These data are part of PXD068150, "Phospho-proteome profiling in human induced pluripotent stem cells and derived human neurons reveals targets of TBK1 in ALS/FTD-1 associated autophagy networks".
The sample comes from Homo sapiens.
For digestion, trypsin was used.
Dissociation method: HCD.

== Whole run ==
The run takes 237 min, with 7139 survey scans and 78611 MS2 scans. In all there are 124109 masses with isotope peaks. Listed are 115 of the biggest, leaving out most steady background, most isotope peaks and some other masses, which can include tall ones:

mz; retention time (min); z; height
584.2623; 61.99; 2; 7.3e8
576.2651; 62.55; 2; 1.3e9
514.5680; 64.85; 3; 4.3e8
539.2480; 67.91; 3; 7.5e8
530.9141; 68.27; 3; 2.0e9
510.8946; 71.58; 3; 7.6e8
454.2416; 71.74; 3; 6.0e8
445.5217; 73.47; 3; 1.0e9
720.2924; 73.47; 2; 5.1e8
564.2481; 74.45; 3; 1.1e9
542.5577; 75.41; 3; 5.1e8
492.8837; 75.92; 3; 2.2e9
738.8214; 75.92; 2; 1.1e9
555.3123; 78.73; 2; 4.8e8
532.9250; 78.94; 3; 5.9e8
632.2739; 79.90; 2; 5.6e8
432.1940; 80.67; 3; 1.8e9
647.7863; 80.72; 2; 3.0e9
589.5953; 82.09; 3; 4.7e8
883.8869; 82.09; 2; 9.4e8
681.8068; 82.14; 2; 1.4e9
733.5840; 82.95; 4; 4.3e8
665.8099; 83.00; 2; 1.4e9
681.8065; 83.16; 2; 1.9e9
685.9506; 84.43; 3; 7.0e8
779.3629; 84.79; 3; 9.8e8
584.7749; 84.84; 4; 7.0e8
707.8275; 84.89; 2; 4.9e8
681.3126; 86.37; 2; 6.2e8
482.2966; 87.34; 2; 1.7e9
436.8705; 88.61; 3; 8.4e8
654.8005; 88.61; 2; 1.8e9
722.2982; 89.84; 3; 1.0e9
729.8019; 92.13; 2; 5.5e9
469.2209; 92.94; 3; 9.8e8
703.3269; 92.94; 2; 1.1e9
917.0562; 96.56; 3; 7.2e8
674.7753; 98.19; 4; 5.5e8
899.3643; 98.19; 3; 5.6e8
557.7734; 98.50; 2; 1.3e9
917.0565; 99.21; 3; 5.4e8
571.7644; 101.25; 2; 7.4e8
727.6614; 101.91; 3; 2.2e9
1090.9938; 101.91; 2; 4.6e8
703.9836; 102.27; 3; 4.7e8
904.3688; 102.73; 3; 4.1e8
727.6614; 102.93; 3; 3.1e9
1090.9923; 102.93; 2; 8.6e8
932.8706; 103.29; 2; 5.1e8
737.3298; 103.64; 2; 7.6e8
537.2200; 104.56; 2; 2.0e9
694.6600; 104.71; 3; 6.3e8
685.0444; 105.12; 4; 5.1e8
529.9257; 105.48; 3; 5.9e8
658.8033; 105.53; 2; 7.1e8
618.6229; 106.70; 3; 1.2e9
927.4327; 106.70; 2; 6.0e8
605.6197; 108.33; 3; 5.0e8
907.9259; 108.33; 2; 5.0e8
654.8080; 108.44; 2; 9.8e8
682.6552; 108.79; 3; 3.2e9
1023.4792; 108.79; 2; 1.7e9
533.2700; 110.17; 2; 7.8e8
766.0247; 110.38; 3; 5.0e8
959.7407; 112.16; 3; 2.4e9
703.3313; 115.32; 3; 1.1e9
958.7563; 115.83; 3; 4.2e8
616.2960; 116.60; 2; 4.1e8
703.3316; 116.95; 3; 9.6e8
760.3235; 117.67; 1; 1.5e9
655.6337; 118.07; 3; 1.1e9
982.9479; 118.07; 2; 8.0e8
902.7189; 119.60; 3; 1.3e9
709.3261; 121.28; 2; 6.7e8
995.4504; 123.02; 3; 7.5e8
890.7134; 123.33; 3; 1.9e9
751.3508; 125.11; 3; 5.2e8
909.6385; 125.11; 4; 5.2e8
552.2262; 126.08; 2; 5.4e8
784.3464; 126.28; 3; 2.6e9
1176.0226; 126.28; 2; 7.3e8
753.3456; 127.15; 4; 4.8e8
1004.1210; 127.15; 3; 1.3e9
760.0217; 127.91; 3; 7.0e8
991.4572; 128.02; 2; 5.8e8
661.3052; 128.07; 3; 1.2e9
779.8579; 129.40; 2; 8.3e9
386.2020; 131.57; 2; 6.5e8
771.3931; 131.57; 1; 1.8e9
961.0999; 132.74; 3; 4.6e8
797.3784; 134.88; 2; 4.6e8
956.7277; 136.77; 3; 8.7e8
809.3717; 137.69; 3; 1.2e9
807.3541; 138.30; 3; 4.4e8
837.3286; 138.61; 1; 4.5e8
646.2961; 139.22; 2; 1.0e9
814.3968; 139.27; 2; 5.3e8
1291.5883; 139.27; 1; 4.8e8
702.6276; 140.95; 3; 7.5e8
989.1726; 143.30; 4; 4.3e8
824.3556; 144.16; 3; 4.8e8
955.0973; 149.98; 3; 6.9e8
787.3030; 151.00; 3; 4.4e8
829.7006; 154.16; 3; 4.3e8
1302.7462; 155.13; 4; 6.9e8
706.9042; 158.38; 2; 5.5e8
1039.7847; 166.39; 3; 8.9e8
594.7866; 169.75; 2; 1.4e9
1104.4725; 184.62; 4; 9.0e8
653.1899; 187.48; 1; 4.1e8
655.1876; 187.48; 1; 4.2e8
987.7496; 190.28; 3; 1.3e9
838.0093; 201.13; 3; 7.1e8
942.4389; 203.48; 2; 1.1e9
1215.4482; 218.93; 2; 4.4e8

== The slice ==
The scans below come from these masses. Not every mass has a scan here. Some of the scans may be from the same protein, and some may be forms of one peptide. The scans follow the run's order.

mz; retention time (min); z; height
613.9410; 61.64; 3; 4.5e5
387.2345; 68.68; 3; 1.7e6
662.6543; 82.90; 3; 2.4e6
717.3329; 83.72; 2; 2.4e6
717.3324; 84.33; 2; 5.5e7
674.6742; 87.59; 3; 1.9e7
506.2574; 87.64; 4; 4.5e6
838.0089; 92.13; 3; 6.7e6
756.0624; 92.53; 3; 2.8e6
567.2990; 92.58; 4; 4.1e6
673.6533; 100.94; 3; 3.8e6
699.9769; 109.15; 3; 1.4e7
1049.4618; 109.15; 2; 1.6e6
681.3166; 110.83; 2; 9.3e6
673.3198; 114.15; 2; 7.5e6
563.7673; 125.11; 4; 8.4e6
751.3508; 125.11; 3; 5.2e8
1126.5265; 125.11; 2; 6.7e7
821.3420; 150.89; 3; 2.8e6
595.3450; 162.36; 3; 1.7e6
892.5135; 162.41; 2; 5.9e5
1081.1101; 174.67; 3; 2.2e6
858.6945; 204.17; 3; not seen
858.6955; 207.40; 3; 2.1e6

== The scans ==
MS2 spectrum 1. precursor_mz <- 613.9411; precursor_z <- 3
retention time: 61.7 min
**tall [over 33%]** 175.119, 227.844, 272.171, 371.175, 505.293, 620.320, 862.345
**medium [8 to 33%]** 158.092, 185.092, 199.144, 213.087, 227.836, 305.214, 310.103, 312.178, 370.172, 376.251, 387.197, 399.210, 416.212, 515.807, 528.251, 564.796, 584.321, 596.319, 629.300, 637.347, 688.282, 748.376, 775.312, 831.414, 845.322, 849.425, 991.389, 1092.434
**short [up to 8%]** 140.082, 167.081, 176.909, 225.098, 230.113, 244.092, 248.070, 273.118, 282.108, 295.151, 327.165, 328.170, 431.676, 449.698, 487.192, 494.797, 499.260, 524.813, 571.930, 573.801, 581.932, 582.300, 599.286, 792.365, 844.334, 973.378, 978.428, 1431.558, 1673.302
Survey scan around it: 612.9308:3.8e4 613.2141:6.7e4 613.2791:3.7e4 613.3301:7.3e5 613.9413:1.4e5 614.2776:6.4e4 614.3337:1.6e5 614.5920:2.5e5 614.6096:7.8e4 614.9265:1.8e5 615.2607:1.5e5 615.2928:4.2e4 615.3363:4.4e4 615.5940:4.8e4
Interpretation: [+304.2071]-AEDQTESSC[+57.0215]ESHR
Confidence in the match: 99%
Ions assigned:
- 175.119: y1
- 312.178: y2
- 399.210: y3
- 528.251: y4
- 688.282: y5
- 775.312: y6
- 862.345: y7
- 431.676: y7^2
- 991.389: y8
- 1092.434: y9
- 376.251: b1
- 505.293: b2
- 620.320: b3
- 748.376: b4
- 849.425: b5
- 158.092: y1-17
- 295.151: y2-17
- 844.334: y7-18
- 845.322: y7-17
- 973.378: y8-18
- 487.192: y8-18^2
- 831.414: b5-18
- 225.098: int SH
- 230.113: int QT
- 244.092: int DQ
- 248.070: int SC[+57.0215]
- 305.214: tag ion

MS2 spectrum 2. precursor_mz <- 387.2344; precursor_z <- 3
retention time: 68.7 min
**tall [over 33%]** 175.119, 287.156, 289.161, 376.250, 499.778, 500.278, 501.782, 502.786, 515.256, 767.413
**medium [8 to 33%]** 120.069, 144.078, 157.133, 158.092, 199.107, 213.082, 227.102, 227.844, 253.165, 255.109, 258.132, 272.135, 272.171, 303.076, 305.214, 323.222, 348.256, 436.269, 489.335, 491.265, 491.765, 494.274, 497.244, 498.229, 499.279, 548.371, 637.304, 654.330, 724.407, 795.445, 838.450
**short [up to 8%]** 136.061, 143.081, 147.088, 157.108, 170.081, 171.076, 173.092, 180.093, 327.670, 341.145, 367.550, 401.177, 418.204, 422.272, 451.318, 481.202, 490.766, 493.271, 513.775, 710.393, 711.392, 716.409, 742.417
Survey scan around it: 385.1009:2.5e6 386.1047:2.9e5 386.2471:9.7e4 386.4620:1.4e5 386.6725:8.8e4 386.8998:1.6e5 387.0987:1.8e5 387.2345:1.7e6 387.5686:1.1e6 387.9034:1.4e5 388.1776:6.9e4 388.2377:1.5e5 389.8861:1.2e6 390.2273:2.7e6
Interpretation: [+304.2071]-AIRPENR
Confidence in the match: 99%
Ions assigned:
- 175.119: y1
- 289.161: y2
- 418.204: y3
- 515.256: y4
- 258.132: y4^2
- 376.250: b1
- 489.335: b2
- 323.222: b3^2
- 436.269: b5^2
- 157.108: y1-18
- 158.092: y1-17
- 272.135: y2-17
- 401.177: y3-17
- 497.244: y4-18
- 498.229: y4-17
- 654.330: y5-17
- 327.670: y5-17^2
- 767.413: y6-17
- 348.256: a1
- 199.107: int PE-28
- 227.102: int PE
- 341.145: int PEN
- 305.214: tag ion

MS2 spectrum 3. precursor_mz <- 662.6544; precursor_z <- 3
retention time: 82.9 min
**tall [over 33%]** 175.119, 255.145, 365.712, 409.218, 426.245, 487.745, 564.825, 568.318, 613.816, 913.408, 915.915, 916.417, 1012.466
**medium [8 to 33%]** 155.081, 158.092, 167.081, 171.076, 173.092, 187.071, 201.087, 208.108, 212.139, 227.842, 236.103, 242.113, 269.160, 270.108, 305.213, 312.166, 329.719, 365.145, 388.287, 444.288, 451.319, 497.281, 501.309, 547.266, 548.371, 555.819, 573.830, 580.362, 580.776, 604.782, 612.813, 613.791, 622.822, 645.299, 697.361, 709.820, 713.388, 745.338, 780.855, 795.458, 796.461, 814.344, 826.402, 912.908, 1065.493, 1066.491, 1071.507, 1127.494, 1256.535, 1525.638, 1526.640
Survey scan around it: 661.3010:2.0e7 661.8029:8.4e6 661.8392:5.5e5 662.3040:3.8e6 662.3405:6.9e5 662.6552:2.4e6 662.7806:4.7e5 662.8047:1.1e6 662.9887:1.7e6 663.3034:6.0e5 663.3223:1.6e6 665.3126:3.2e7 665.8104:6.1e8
Interpretation: [+304.2071]-RGPDEDGEEEAAPGPR
Confidence in the match: 99%
Ions assigned:
- 175.119: y1
- 426.245: y4
- 497.281: y5
- 568.318: y6
- 697.361: y7
- 826.402: y8
- 1012.466: y10
- 1127.494: y11
- 1256.535: y12
- 1525.638: y15
- 365.712: b4^2
- 487.745: b6^2
- 580.776: b8^2
- 645.299: b9^2
- 709.820: b10^2
- 745.338: b11^2
- 780.855: b12^2
- 158.092: y1-17
- 255.145: y2-17
- 312.166: y3-17
- 409.218: y4-17
- 501.309: b2-17
- 713.388: b4-17
- 155.081: int GP
- 173.092: int EA-28
- 187.071: int GE
- 201.087: int EA
- 270.108: int GPD
- 305.213: tag ion
- 1526.640: y15 isotope

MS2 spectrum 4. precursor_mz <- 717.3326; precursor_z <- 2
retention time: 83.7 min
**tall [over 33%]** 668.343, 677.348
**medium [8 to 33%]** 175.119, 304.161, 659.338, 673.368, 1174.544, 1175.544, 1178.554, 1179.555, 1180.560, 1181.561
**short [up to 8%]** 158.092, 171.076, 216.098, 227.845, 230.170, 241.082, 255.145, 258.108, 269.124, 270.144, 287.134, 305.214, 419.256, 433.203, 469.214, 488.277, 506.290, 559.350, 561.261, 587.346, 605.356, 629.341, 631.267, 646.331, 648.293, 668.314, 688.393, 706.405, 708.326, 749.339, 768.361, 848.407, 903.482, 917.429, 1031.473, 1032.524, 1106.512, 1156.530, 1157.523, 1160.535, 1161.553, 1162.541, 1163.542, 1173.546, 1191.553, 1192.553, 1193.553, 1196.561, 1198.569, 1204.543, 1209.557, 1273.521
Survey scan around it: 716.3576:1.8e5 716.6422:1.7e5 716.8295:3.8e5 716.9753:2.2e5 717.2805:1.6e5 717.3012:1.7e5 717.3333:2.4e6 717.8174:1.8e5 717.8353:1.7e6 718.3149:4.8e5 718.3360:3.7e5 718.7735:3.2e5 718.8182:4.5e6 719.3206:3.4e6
Interpretation: [+304.2071]-NS[+79.9663]VTSQEER
Confidence in the match: 99%
Ions assigned:
- 175.119: y1
- 304.161: y2
- 433.203: y3
- 561.261: y4
- 648.293: y5
- 749.339: y6
- 848.407: y7
- 419.256: b1
- 158.092: y1-17
- 287.134: y2-17
- 631.267: y5-17
- 917.429: y8-98
- 488.277: b2-98
- 587.346: b3-98
- 688.393: b4-98
- 768.361: b4-18
- 903.482: b6-98
- 1032.524: b7-98
- 668.343: p-98^2
- 708.326: p-18^2
- 216.098: int SQ
- 258.108: int QE
- 305.214: tag ion

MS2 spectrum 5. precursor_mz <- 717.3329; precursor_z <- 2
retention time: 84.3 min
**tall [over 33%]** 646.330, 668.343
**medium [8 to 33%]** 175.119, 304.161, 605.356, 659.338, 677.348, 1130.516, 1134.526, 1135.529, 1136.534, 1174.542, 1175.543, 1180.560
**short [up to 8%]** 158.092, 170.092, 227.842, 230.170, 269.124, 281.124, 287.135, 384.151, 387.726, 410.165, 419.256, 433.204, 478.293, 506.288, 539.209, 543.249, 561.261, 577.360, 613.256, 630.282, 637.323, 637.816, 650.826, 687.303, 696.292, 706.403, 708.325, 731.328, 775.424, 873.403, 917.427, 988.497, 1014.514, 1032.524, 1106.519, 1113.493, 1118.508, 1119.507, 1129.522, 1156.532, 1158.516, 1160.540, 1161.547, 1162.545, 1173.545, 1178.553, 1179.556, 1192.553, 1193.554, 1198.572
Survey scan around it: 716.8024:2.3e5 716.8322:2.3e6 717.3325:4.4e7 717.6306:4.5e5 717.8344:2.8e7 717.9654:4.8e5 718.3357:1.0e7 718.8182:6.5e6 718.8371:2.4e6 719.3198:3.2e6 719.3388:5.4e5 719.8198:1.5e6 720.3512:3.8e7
The same precursor as scan 4. A modification may sit on another residue here, which would move the fragments between the two sites. Recurring here: that scan's b1, y1, y2, y3 and y4.
Interpretation: [+304.2071]-NSVTS[+79.9663]QEER
Confidence in the match: 98%
Ions assigned:
- 175.119: y1
- 304.161: y2
- 433.204: y3
- 561.261: y4
- 419.256: b1
- 506.288: b2
- 605.356: b3
- 706.403: b4
- 873.403: b5
- 158.092: y1-17
- 287.135: y2-17
- 543.249: y4-18
- 630.282: y5-98
- 731.328: y6-98
- 917.427: y8-98
- 775.424: b5-98
- 1032.524: b7-98
- 478.293: a2
- 577.360: a3
- 668.343: p-98^2
- 708.325: p-18^2

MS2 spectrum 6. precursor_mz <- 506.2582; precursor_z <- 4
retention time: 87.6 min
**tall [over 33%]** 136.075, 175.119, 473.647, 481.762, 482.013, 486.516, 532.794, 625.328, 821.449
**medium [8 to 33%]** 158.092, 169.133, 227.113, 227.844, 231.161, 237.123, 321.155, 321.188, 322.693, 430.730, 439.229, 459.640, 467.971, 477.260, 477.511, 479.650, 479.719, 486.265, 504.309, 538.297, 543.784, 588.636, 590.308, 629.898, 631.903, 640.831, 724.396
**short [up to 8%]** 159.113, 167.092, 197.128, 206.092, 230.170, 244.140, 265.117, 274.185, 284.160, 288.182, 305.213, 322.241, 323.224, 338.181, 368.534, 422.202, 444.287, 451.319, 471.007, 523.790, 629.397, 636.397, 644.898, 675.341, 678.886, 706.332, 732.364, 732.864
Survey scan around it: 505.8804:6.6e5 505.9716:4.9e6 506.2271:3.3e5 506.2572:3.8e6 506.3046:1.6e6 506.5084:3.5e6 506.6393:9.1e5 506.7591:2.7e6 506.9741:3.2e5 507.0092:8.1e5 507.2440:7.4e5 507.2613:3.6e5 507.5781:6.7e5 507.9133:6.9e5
Interpretation: [+304.2071]-RNS[+79.9663]TDSRPVSVTYR
Confidence in the match: 95%
Ions assigned:
- 175.119: y1
- 338.181: y2
- 439.229: y3
- 538.297: y4
- 625.328: y5
- 724.396: y6
- 821.449: y7
- 532.794: y9^2
- 590.308: y10^2
- 640.831: y11^2
- 231.161: b1^2
- 288.182: b2^2
- 422.202: b4^2
- 479.719: b5^2
- 158.092: y1-17
- 321.155: y2-17
- 523.790: y9-18^2
- 675.341: y12-98^2
- 732.364: y13-98^2
- 322.693: b3-98^2
- 430.730: b5-98^2
- 481.762: p-98^4
- 169.133: int PV-28
- 197.128: int PV
- 237.123: int TY-28
- 244.140: int SR
- 265.117: int TY
- 284.160: int PVS
- 136.075: immonium Y
- 305.213: tag ion
- 482.013: p-98^4 isotope
- 732.864: y13-98^2 isotope

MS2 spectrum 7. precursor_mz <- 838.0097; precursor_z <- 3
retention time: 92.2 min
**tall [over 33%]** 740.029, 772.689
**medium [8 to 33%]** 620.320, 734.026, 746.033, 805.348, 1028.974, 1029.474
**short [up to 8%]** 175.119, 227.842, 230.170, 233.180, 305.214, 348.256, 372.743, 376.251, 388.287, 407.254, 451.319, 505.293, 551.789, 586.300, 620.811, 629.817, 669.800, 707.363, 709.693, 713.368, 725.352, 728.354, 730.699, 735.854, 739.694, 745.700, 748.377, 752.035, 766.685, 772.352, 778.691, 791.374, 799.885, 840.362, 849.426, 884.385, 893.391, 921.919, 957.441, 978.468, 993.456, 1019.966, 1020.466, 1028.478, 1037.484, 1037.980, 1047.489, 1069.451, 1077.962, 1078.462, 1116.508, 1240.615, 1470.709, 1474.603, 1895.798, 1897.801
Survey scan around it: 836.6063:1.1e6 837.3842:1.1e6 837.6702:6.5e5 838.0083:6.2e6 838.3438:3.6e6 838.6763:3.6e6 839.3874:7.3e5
Relative to scan 1, the neutral mass is about 672.21 Da heavier. Shared peaks include that scan's b1, b2, b3, b4 and b5.
Interpretation: [+304.2071]-AEDQTES[+79.9663]S[+79.9663]C[+57.0215]ES[+79.9663]HRK[+304.2071]
Confidence in the match: 98%
Ions assigned:
- 451.319: y1
- 372.743: y3^2
- 376.251: b1
- 505.293: b2
- 620.320: b3
- 748.377: b4
- 849.426: b5
- 978.468: b6
- 407.254: y4-98^2
- 551.789: y6-98^2
- 1047.489: b7-98
- 348.256: a1
- 805.348: p-98^3
- 305.214: tag ion

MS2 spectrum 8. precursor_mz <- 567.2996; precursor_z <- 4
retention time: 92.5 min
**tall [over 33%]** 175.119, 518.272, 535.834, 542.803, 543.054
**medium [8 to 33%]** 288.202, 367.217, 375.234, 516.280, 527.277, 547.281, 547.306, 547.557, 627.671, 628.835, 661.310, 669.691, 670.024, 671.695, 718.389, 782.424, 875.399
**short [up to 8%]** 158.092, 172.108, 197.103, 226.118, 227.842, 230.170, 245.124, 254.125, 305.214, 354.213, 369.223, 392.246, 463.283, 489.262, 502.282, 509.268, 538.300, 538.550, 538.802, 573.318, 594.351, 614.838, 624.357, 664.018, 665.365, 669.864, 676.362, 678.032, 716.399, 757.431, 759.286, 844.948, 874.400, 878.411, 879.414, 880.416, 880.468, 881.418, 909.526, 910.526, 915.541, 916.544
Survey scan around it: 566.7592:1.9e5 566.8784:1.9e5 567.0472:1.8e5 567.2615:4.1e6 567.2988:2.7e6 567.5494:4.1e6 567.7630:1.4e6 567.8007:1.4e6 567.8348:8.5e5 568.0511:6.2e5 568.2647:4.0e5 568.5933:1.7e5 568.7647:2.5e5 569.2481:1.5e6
Interpretation: [+304.2071]-SAGGRPGSGPQLGTGRGT[+79.9663]LR
Confidence in the match: 70%
Also possible: [+304.2071]-SAGGRPGSGPQLGT[+79.9663]GRGTLR (20%)
Ions assigned, taking the likeliest candidate:
- 175.119: y1
- 288.202: y2
- 392.246: b1
- 463.283: b2
- 367.217: b5^2
- 516.280: b9^2
- 628.835: b11^2
- 158.092: y1-17
- 879.414: y8-18
- 669.864: y14-98^2
- 718.389: y15-98^2
- 716.399: b5-17
- 542.803: p-98^4
- 305.214: tag ion
- 543.054: p-98^4 isotope
- 880.416: y8-18 isotope
- 881.418: y8-18 2nd isotope

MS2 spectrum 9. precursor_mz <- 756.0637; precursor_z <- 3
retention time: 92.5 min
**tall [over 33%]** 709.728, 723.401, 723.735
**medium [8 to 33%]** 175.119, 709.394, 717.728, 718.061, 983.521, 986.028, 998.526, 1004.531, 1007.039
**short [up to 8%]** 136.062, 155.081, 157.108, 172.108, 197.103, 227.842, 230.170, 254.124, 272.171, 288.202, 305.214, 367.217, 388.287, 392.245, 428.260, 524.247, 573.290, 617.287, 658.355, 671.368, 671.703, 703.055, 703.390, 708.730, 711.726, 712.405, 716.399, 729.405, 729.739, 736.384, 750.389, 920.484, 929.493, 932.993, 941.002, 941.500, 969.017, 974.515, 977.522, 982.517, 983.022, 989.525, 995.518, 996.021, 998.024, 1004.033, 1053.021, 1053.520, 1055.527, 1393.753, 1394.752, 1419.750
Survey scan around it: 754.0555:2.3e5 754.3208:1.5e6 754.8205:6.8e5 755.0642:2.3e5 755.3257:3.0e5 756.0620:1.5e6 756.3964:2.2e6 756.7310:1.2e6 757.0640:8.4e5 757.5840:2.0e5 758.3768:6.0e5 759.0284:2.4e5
Interpretation: [+304.2071]-SAGGRPGSGPQLGTGRGT[+79.9663]LR
Confidence in the match: 70%
Also possible: [+304.2071]-SAGGRPGSGPQLGT[+79.9663]GRGTLR (15%)
Ions assigned, taking the likeliest candidate:
- 175.119: y1
- 288.202: y2
- 392.245: b1
- 367.217: b5^2
- 157.108: y1-18
- 428.260: y4-98
- 716.399: b5-17
- 941.002: b18-98^2
- 723.401: p-98^3
- 750.389: p-17^3
- 305.214: tag ion
- 723.735: p-98^3 isotope
- 941.500: b18-98^2 isotope

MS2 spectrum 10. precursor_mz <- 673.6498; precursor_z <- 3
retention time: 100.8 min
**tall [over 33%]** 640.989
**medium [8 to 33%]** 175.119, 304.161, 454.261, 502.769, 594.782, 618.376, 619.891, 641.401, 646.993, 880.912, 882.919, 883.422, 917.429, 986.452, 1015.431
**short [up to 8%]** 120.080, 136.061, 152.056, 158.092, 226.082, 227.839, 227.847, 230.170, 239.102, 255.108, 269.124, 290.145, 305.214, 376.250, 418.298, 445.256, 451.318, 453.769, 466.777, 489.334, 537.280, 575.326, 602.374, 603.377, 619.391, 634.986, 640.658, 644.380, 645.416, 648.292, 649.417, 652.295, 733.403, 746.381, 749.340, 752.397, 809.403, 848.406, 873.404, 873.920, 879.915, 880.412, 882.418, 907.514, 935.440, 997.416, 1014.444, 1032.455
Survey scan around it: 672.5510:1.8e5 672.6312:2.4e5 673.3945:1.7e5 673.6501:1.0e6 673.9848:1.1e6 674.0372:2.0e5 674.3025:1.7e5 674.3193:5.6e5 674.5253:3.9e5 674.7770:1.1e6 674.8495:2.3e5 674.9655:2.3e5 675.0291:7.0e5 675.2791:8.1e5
Against scan 4, this peptide measures about 585.28 Da heavier. Recurring here: scan 4's y1, y2, y5, y6 and y7.
Interpretation: [+304.2071]-ALEDRN[+0.9840]S[+79.9663]VTSQEER
Confidence in the match: 90%
Ions assigned:
- 175.119: y1
- 304.161: y2
- 648.292: y5
- 749.340: y6
- 848.406: y7
- 376.250: b1
- 489.334: b2
- 618.376: b3
- 733.403: b4
- 445.256: b5^2
- 502.769: b6^2
- 158.092: y1-17
- 917.429: y8-98
- 1032.455: y9-98
- 594.782: y10-98^2
- 652.295: y11-98^2
- 537.280: b7-98^2
- 809.403: b12-98^2
- 873.920: b13-98^2
- 640.989: p-98^3
- 305.214: tag ion

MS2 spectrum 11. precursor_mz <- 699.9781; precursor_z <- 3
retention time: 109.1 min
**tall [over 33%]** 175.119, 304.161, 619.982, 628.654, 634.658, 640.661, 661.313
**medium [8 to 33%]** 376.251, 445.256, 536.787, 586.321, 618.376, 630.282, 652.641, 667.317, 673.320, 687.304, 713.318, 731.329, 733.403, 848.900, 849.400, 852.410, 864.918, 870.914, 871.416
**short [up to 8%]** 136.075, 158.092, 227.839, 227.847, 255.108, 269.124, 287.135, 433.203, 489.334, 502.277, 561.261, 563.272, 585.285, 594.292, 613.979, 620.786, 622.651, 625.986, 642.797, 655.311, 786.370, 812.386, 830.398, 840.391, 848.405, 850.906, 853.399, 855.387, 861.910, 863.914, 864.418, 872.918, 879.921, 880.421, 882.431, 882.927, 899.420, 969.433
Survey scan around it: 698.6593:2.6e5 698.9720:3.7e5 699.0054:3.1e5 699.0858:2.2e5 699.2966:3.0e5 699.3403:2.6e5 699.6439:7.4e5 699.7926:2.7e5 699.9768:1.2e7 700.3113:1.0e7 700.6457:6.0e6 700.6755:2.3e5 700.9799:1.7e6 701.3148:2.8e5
Relative to scan 10, this peptide measures about 78.98 Da heavier. The peaks in common include that scan's b1, b2, b3, b4, b5^2, y1 and y2.
Interpretation: [+304.2071]-ALEDRNS[+79.9663]VTS[+79.9663]QEER
Confidence in the match: 90%
Also possible: [+304.2071]-ALEDRNS[+79.9663]VT[+79.9663]SQEER (5%)
Ions assigned, taking the likeliest candidate:
- 175.119: y1
- 304.161: y2
- 433.203: y3
- 561.261: y4
- 376.251: b1
- 489.334: b2
- 618.376: b3
- 733.403: b4
- 445.256: b5^2
- 502.277: b6^2
- 158.092: y1-17
- 287.135: y2-17
- 630.282: y5-98
- 731.329: y6-98
- 830.398: y7-98
- 536.787: b7-98^2
- 586.321: b8-98^2
- 848.900: b12-98^2
- 667.317: p-98^3
- 849.400: b12-98^2 isotope

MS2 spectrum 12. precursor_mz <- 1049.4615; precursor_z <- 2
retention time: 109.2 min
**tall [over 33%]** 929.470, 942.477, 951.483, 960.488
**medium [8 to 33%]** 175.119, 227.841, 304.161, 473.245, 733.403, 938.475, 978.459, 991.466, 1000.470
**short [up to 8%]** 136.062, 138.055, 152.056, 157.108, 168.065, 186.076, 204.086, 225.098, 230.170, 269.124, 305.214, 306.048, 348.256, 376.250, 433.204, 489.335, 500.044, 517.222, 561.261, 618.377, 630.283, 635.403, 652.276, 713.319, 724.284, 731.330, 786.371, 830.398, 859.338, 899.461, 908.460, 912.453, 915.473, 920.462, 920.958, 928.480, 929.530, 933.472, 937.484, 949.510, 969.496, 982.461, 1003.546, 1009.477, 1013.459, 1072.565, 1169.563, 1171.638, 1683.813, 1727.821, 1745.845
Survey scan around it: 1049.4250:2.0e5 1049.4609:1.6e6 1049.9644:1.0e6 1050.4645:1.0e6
Same neutral mass as scan 11, in a different charge state and at about the same time. Recurring here: that scan's b1, b2, b3, b4, y1, y2, y3 and y4.
Interpretation: [+304.2071]-ALEDRNS[+79.9663]VTS[+79.9663]QEER
Confidence in the match: 90%
Also possible: [+304.2071]-ALEDRNS[+79.9663]VT[+79.9663]SQEER (5%)
Ions assigned, taking the likeliest candidate:
- 175.119: y1
- 304.161: y2
- 433.204: y3
- 561.261: y4
- 376.250: b1
- 489.335: b2
- 618.377: b3
- 733.403: b4
- 1003.546: b6
- 157.108: y1-18
- 630.283: y5-98
- 731.330: y6-98
- 830.398: y7-98
- 1072.565: b7-98
- 1171.638: b8-98
- 348.256: a1
- 1000.470: p-98^2
- 305.214: tag ion

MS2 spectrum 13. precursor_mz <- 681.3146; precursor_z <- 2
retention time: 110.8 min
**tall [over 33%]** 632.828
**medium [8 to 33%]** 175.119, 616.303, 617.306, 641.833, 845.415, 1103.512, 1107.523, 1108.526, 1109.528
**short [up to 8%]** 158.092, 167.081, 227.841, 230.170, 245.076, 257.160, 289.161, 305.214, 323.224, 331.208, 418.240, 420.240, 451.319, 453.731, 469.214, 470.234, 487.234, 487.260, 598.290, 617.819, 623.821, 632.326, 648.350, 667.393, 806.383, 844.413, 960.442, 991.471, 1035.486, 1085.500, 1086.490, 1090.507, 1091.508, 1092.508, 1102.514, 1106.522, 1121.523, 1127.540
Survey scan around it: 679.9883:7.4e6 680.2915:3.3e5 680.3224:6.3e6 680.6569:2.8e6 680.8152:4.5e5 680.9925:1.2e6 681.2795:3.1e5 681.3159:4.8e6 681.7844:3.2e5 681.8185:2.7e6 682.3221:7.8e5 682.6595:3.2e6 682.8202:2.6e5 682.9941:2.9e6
Interpretation: [+304.2071]-DLDES[+79.9663]SGVR
Confidence in the match: 95%
Ions assigned:
- 175.119: y1
- 331.208: y3
- 418.240: y4
- 420.240: b1
- 648.350: b3
- 158.092: y1-17
- 257.160: y2-17
- 487.260: y5-98
- 616.303: y6-98
- 844.413: y8-98
- 632.326: p-98^2
- 305.214: tag ion

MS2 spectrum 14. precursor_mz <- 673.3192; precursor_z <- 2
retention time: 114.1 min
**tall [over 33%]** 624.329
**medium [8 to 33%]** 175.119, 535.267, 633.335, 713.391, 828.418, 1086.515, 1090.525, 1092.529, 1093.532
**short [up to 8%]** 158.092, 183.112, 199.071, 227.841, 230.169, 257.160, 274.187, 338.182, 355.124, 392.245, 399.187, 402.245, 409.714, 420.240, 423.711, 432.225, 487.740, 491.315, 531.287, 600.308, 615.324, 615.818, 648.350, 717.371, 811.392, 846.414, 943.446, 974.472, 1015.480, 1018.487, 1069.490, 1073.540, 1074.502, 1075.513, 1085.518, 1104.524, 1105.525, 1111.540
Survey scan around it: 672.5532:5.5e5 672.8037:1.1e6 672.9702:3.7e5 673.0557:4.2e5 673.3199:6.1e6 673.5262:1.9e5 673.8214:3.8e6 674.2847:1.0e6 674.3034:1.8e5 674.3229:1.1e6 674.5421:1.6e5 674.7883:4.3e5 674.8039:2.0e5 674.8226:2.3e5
Interpretation: [+304.2071]-DDIS[+79.9663]EQVR
Confidence in the match: 98%
Ions assigned:
- 175.119: y1
- 274.187: y2
- 402.245: y3
- 531.287: y4
- 420.240: b1
- 535.267: b2
- 648.350: b3
- 158.092: y1-17
- 257.160: y2-17
- 600.308: y5-98
- 713.391: y6-98
- 828.418: y7-98
- 717.371: b4-98
- 846.414: b5-98
- 974.472: b6-98
- 1073.540: b7-98
- 392.245: a1
- 624.329: p-98^2

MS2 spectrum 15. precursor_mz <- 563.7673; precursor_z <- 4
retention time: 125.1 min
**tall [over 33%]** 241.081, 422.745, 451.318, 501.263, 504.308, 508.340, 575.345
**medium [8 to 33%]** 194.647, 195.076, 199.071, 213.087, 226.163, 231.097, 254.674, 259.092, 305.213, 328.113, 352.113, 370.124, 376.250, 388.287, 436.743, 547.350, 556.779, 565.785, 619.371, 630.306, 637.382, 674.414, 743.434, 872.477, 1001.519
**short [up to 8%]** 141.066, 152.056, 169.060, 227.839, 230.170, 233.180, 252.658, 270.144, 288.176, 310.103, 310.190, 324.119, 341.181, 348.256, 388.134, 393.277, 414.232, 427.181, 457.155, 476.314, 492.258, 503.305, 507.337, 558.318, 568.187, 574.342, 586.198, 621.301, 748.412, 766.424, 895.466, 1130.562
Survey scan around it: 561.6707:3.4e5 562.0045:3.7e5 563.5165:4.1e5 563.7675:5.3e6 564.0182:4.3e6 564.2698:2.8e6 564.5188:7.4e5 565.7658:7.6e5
Interpretation: [+304.2071]-AQAVS[+79.9663]EEEEEEEGK[+304.2071]
Confidence in the match: 99%
Ions assigned:
- 451.318: y1
- 226.163: y1^2
- 508.340: y2
- 254.674: y2^2
- 637.382: y3
- 766.424: y4
- 895.466: y5
- 376.250: b1
- 504.308: b2
- 575.345: b3
- 674.414: b4
- 619.371: y3-18
- 310.190: y3-18^2
- 748.412: y4-18
- 558.318: b3-17
- 743.434: b5-98
- 872.477: b6-98
- 1001.519: b7-98
- 1130.562: b8-98
- 348.256: a1
- 476.314: a2
- 547.350: a3
- 231.097: int EE-28
- 241.081: int EE-18
- 259.092: int EE
- 370.124: int EEE-18
- 388.134: int EEE
- 305.213: tag ion

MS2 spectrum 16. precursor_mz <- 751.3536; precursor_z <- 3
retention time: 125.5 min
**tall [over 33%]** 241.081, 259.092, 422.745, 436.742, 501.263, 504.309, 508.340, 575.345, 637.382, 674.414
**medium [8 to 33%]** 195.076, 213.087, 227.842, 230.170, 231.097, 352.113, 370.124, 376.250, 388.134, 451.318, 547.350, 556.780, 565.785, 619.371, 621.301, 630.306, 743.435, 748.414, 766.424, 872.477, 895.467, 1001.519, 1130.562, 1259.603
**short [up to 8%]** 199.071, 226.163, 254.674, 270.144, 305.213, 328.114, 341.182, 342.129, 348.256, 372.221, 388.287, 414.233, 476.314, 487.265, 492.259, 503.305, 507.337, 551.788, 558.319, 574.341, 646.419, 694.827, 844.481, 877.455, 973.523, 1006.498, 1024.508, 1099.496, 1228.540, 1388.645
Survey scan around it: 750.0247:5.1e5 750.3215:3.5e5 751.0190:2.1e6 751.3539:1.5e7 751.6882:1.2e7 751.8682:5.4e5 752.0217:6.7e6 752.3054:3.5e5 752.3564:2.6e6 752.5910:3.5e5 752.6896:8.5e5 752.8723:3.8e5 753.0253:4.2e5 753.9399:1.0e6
The same neutral mass as scan 15, at another charge and at about the same time. Recurring here: scan 15's b4, y1, y1^2, y2, y2^2, y3, y4 and y5.
Interpretation: [+304.2071]-AQAVS[+79.9663]EEEEEEEGK[+304.2071]
Confidence in the match: 99%
Ions assigned:
- 451.318: y1
- 226.163: y1^2
- 508.340: y2
- 254.674: y2^2
- 637.382: y3
- 766.424: y4
- 895.467: y5
- 1024.508: y6
- 376.250: b1
- 504.309: b2
- 575.345: b3
- 674.414: b4
- 1099.496: b7
- 1228.540: b8
- 619.371: y3-18
- 748.414: y4-18
- 877.455: y5-18
- 1006.498: y6-18
- 558.319: b3-17
- 743.435: b5-98
- 872.477: b6-98
- 1001.519: b7-98
- 1130.562: b8-98
- 1259.603: b9-98
- 1388.645: b10-98
- 348.256: a1
- 476.314: a2
- 547.350: a3
- 646.419: a4
- 231.097: int EE-28
- 241.081: int EE-18
- 259.092: int EE
- 370.124: int EEE-18
- 388.134: int EEE
- 305.213: tag ion

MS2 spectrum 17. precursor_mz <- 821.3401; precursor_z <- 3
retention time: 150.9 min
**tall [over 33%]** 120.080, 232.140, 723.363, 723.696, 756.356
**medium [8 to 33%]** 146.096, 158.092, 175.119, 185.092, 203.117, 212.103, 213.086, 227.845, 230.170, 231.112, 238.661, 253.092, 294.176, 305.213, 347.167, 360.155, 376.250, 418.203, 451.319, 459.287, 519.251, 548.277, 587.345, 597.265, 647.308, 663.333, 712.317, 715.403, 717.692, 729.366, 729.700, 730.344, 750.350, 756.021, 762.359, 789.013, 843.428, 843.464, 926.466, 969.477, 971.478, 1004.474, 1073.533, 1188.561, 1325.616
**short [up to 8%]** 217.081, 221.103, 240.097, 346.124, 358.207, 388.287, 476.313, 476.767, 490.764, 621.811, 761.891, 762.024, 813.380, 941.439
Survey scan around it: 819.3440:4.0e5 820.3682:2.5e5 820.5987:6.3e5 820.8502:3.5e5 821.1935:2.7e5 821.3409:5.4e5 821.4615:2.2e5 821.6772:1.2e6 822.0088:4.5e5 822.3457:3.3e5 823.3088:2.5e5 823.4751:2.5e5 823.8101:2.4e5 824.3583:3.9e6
Interpretation: [+304.2071]-AT[+79.9663]QQQHDFT[+79.9663]LT[+79.9663]QTADGR
Confidence in the match: 98%
Ions assigned:
- 175.119: y1
- 232.140: y2
- 347.167: y3
- 418.203: y4
- 519.251: y5
- 647.308: y6
- 376.250: b1
- 813.380: b4
- 941.439: b5
- 597.265: b7^2
- 158.092: y1-17
- 730.344: y7-98
- 843.428: y8-98
- 459.287: b2-98
- 587.345: b3-98
- 715.403: b4-98
- 843.464: b5-98
- 490.764: b6-98^2
- 548.277: b7-98^2
- 621.811: b8-98^2
- 712.317: b9-98^2
- 120.080: immonium F
- 305.213: tag ion

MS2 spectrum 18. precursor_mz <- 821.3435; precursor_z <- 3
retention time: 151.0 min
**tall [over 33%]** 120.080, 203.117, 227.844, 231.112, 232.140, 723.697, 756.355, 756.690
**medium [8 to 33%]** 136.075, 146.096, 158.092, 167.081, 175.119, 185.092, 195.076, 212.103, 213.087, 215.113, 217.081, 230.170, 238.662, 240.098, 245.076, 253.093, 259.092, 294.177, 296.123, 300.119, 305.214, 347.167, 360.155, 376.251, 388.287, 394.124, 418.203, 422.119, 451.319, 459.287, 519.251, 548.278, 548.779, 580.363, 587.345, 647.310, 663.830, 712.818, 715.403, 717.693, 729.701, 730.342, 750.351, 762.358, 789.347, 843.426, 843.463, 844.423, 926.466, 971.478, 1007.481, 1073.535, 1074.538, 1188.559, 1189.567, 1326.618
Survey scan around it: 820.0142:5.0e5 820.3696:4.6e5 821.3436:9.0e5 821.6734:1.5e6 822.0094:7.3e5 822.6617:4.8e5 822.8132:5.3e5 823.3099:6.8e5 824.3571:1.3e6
Same precursor as scan 17 and at about the same time. The peaks in common include scan 17's b1, y1, y2, y3, y4, y5 and y6.
Interpretation: [+304.2071]-AT[+79.9663]QQQHDFT[+79.9663]LT[+79.9663]QTADGR
Confidence in the match: 95%
Ions assigned:
- 175.119: y1
- 232.140: y2
- 347.167: y3
- 418.203: y4
- 519.251: y5
- 647.310: y6
- 376.251: b1
- 158.092: y1-17
- 215.113: y2-17
- 730.342: y7-98
- 843.426: y8-98
- 459.287: b2-98
- 587.345: b3-98
- 715.403: b4-98
- 843.463: b5-98
- 548.278: b7-98^2
- 120.080: immonium F
- 305.214: tag ion
- 548.779: b7-98^2 isotope

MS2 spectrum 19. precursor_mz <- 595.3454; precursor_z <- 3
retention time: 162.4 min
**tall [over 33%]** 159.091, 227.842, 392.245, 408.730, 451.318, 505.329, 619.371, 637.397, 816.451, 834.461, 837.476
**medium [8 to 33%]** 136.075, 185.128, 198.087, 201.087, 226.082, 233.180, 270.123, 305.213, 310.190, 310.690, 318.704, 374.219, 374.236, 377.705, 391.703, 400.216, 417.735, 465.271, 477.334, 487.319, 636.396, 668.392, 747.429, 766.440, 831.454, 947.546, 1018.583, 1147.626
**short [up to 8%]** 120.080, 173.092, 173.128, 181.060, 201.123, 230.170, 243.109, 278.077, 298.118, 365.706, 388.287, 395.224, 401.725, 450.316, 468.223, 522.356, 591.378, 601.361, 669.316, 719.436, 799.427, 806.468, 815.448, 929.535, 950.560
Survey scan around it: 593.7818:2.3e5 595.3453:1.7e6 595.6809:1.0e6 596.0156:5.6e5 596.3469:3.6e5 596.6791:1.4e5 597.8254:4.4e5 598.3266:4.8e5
Interpretation: [+304.2071]-SLNQSLAEWK[+304.2071]
Confidence in the match: 99%
Ions assigned:
- 451.318: y1
- 637.397: y2
- 766.440: y3
- 837.476: y4
- 950.560: y5
- 392.245: b1
- 505.329: b2
- 619.371: b3
- 747.429: b4
- 834.461: b5
- 947.546: b6
- 1018.583: b7
- 1147.626: b8
- 310.690: y2-17^2
- 487.319: b2-18
- 601.361: b3-18
- 816.451: b5-18
- 929.535: b6-18
- 477.334: a2
- 591.378: a3
- 719.436: a4
- 806.468: a5
- 173.092: int AE-28
- 173.128: int SL-28
- 185.128: int LA
- 201.087: int AE
- 201.123: int SL
- 243.109: int NQ
- 400.216: int QSLA
- 159.091: immonium W
- 305.213: tag ion

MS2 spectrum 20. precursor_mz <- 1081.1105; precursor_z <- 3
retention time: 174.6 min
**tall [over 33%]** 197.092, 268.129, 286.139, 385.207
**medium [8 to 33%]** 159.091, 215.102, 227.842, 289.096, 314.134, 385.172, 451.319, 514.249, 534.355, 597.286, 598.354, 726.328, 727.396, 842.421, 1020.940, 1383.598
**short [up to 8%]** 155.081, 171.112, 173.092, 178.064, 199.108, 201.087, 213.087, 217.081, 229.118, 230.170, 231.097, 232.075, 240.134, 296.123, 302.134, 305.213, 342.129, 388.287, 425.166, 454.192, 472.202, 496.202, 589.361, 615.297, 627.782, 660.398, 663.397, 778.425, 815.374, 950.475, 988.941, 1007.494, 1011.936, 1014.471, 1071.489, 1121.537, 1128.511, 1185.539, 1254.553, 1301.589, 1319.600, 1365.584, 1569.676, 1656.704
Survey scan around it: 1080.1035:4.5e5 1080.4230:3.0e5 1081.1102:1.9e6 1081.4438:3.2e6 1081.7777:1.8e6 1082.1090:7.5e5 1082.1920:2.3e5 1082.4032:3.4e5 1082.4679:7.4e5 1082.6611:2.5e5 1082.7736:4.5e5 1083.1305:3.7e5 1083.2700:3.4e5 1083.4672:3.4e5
Interpretation: [+42.0106]-ATAVETEAC[+57.0215]QPTDASWES[+79.9663]GGGGDDEM[+15.9949]K[+304.2071]
Confidence in the match: 98%
Ions assigned:
- 451.319: y1
- 598.354: y2
- 727.396: y3
- 842.421: y4
- 1014.471: y6
- 1071.489: y7
- 1128.511: y8
- 1185.539: y9
- 215.102: b2
- 286.139: b3
- 385.207: b4
- 514.249: b5
- 615.297: b6
- 815.374: b8
- 534.355: y2-64
- 663.397: y3-64
- 778.425: y4-64
- 950.475: y6-64
- 1007.494: y7-64
- 1121.537: y9-64
- 1254.553: y10-98
- 627.782: y10-98^2
- 1383.598: y11-98
- 1569.676: y12-98
- 1656.704: y13-98
- 1020.940: y17-98^2
- 197.092: b2-18
- 268.129: b3-18
- 597.286: b6-18
- 726.328: b7-18
- 155.081: int TA-18
- 171.112: int AV
- 173.092: int TA
- 199.108: int PT
- 201.087: int EA
- 213.087: int ET-18
- 217.081: int TD
- 229.118: int VE
- 231.097: int ET
- 232.075: int AC[+57.0215]
- 289.096: int C[+57.0215]Q
- 296.123: int PTD-18
- 302.134: int TEA
- 314.134: int PTD
- 385.172: int PTDA
- 472.202: int PTDAS
- 159.091: immonium W
- 305.213: tag ion

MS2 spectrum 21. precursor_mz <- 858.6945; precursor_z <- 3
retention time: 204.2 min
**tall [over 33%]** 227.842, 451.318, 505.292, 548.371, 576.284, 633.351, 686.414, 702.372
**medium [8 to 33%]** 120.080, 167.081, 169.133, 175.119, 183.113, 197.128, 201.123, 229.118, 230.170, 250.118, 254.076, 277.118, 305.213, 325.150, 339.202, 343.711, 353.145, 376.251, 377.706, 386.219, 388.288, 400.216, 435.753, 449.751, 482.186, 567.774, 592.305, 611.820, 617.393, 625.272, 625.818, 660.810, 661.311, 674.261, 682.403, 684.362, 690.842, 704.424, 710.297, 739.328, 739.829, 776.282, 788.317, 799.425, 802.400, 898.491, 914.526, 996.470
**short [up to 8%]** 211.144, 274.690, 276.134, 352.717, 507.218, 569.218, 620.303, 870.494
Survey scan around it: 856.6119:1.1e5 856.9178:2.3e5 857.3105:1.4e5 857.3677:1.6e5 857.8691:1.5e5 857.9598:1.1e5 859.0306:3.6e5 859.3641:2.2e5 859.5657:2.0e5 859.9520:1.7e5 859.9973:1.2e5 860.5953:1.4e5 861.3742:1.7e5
Interpretation: [+304.2071]-AEQS[+79.9663]PVS[+79.9663]S[+79.9663]DVEVSS[+79.9663]PK[+304.2071]
Confidence in the match: 95%
Ions assigned:
- 451.318: y1
- 548.371: y2
- 274.690: y2^2
- 802.400: y4
- 376.251: b1
- 505.292: b2
- 633.351: b3
- 996.470: b6
- 617.393: y3-98
- 704.424: y4-98
- 352.717: y4-98^2
- 702.372: b4-98
- 799.425: b5-98
- 898.491: b6-98
- 305.213: tag ion

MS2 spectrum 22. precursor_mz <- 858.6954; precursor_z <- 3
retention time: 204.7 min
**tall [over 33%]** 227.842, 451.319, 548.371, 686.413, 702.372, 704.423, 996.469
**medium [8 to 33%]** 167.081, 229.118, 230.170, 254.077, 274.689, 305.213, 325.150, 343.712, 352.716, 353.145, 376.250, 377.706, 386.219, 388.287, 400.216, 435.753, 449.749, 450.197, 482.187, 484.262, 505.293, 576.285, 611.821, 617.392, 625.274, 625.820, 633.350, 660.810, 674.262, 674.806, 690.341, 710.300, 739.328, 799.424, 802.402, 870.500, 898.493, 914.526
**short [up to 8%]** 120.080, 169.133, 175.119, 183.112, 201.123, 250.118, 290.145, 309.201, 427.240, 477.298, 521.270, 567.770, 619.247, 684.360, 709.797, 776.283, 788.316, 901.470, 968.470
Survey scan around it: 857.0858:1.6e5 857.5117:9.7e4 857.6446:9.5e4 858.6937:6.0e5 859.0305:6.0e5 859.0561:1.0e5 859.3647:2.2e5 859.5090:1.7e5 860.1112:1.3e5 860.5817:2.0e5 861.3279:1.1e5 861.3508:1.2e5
Same precursor as scan 21. The peaks in common include scan 21's b1, b2, b3, b6, y1, y2, y2^2 and y4.
Interpretation: [+304.2071]-AEQS[+79.9663]PVS[+79.9663]S[+79.9663]DVEVSS[+79.9663]PK[+304.2071]
Confidence in the match: 98%
Ions assigned:
- 451.319: y1
- 548.371: y2
- 274.689: y2^2
- 802.402: y4
- 901.470: y5
- 376.250: b1
- 505.293: b2
- 633.350: b3
- 996.469: b6
- 617.392: y3-98
- 309.201: y3-98^2
- 704.423: y4-98
- 352.716: y4-98^2
- 702.372: b4-98
- 799.424: b5-98
- 898.493: b6-98
- 477.298: a2
- 968.470: a6
- 201.123: int VE-28
- 229.118: int VE
- 305.213: tag ion

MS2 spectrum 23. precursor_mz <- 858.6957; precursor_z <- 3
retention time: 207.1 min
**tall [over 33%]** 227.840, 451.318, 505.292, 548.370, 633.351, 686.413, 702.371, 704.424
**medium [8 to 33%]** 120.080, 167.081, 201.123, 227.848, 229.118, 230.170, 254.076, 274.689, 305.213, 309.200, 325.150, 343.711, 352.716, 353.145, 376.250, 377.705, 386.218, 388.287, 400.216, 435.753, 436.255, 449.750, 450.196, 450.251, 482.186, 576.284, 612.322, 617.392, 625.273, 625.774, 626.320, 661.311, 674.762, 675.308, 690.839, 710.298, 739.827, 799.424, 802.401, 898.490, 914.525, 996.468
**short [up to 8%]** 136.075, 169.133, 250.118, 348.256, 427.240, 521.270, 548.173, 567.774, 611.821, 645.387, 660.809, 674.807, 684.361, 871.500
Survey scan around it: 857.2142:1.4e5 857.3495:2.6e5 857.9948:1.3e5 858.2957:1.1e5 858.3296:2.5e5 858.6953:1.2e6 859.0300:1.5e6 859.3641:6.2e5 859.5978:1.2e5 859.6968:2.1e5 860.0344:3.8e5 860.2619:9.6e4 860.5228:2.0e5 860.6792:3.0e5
The same precursor as scan 22, but 2 min later. Recurring here: scan 22's b1, b2, b3, b6, y1, y2, y2^2 and y4.
Interpretation: [+304.2071]-AEQS[+79.9663]PVS[+79.9663]S[+79.9663]DVEVSS[+79.9663]PK[+304.2071]
Confidence in the match: 98%
Ions assigned:
- 451.318: y1
- 548.370: y2
- 274.689: y2^2
- 802.401: y4
- 376.250: b1
- 505.292: b2
- 633.351: b3
- 996.468: b6
- 617.392: y3-98
- 309.200: y3-98^2
- 704.424: y4-98
- 352.716: y4-98^2
- 702.371: b4-98
- 799.424: b5-98
- 898.490: b6-98
- 348.256: a1
- 201.123: int VE-28
- 229.118: int VE
- 305.213: tag ion

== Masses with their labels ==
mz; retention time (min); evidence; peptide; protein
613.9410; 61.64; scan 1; [+304.2071]-AEDQTESSC[+57.0215]ESHR; MMTAG2
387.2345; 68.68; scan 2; [+304.2071]-AIRPENR; EMD
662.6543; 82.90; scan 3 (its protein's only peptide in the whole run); [+304.2071]-RGPDEDGEEEAAPGPR; TTYH3 (rests on one peptide)
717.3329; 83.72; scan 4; [+304.2071]-NS[+79.9663]VTSQEER; ZNF423
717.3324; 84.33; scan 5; [+304.2071]-NSVTS[+79.9663]QEER; ZNF423
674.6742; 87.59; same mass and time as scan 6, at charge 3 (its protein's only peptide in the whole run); [+304.2071]-RNS[+79.9663]TDSRPVSVTYR; WDR20 (rests on one peptide)
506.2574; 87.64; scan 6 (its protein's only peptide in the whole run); [+304.2071]-RNS[+79.9663]TDSRPVSVTYR; WDR20 (rests on one peptide)
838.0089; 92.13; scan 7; [+304.2071]-AEDQTES[+79.9663]S[+79.9663]C[+57.0215]ES[+79.9663]HRK[+304.2071]; MMTAG2
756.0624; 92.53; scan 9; [+304.2071]-SAGGRPGSGPQLGTGRGT[+79.9663]LR (site uncertain); GIPC1
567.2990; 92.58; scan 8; [+304.2071]-SAGGRPGSGPQLGTGRGT[+79.9663]LR (site uncertain); GIPC1
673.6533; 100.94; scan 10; [+304.2071]-ALEDRN[+0.9840]S[+79.9663]VTSQEER; ZNF423
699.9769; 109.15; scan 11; [+304.2071]-ALEDRNS[+79.9663]VTS[+79.9663]QEER (site uncertain); ZNF423
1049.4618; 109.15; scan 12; [+304.2071]-ALEDRNS[+79.9663]VTS[+79.9663]QEER (site uncertain); ZNF423
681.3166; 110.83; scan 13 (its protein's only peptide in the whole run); [+304.2071]-DLDES[+79.9663]SGVR; KCMF1 (rests on one peptide)
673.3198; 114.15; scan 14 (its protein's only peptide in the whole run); [+304.2071]-DDIS[+79.9663]EQVR; TMEM184C (rests on one peptide)
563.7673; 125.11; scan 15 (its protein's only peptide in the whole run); [+304.2071]-AQAVS[+79.9663]EEEEEEEGK[+304.2071]; DDX24 (rests on one peptide)
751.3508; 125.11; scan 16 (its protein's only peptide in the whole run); [+304.2071]-AQAVS[+79.9663]EEEEEEEGK[+304.2071]; DDX24 (rests on one peptide)
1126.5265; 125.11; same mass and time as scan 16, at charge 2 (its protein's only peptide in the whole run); [+304.2071]-AQAVS[+79.9663]EEEEEEEGK[+304.2071]; DDX24 (rests on one peptide)
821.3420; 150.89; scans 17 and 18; [+304.2071]-AT[+79.9663]QQQHDFT[+79.9663]LT[+79.9663]QTADGR; PRKDC
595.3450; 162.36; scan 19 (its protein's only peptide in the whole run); [+304.2071]-SLNQSLAEWK[+304.2071]; ATP1B3 (rests on one peptide)
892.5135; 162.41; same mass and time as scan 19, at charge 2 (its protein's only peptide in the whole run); [+304.2071]-SLNQSLAEWK[+304.2071]; ATP1B3 (rests on one peptide)
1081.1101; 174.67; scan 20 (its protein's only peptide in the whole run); [+42.0106]-ATAVETEAC[+57.0215]QPTDASWES[+79.9663]GGGGDDEM[+15.9949]K[+304.2071]; TASOR (rests on one peptide)
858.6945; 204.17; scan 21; [+304.2071]-AEQS[+79.9663]PVS[+79.9663]S[+79.9663]DVEVSS[+79.9663]PK[+304.2071]; ZNF423
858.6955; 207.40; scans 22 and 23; [+304.2071]-AEQS[+79.9663]PVS[+79.9663]S[+79.9663]DVEVSS[+79.9663]PK[+304.2071]; ZNF423

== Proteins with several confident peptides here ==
- Scans 1 and 7: 2 peptides of Multiple myeloma tumor-associated protein 2 (MMTAG2, Q9BU76). These scans cover residues 171-184 of its 263 residues.
- Scans 4, 5, 10, 11, 12, 21, 22 and 23: 3 peptides of Zinc finger protein 423 (ZNF423, Q2M1K9). These scans cover residues 41-54 and 601-616 of its 1284 residues.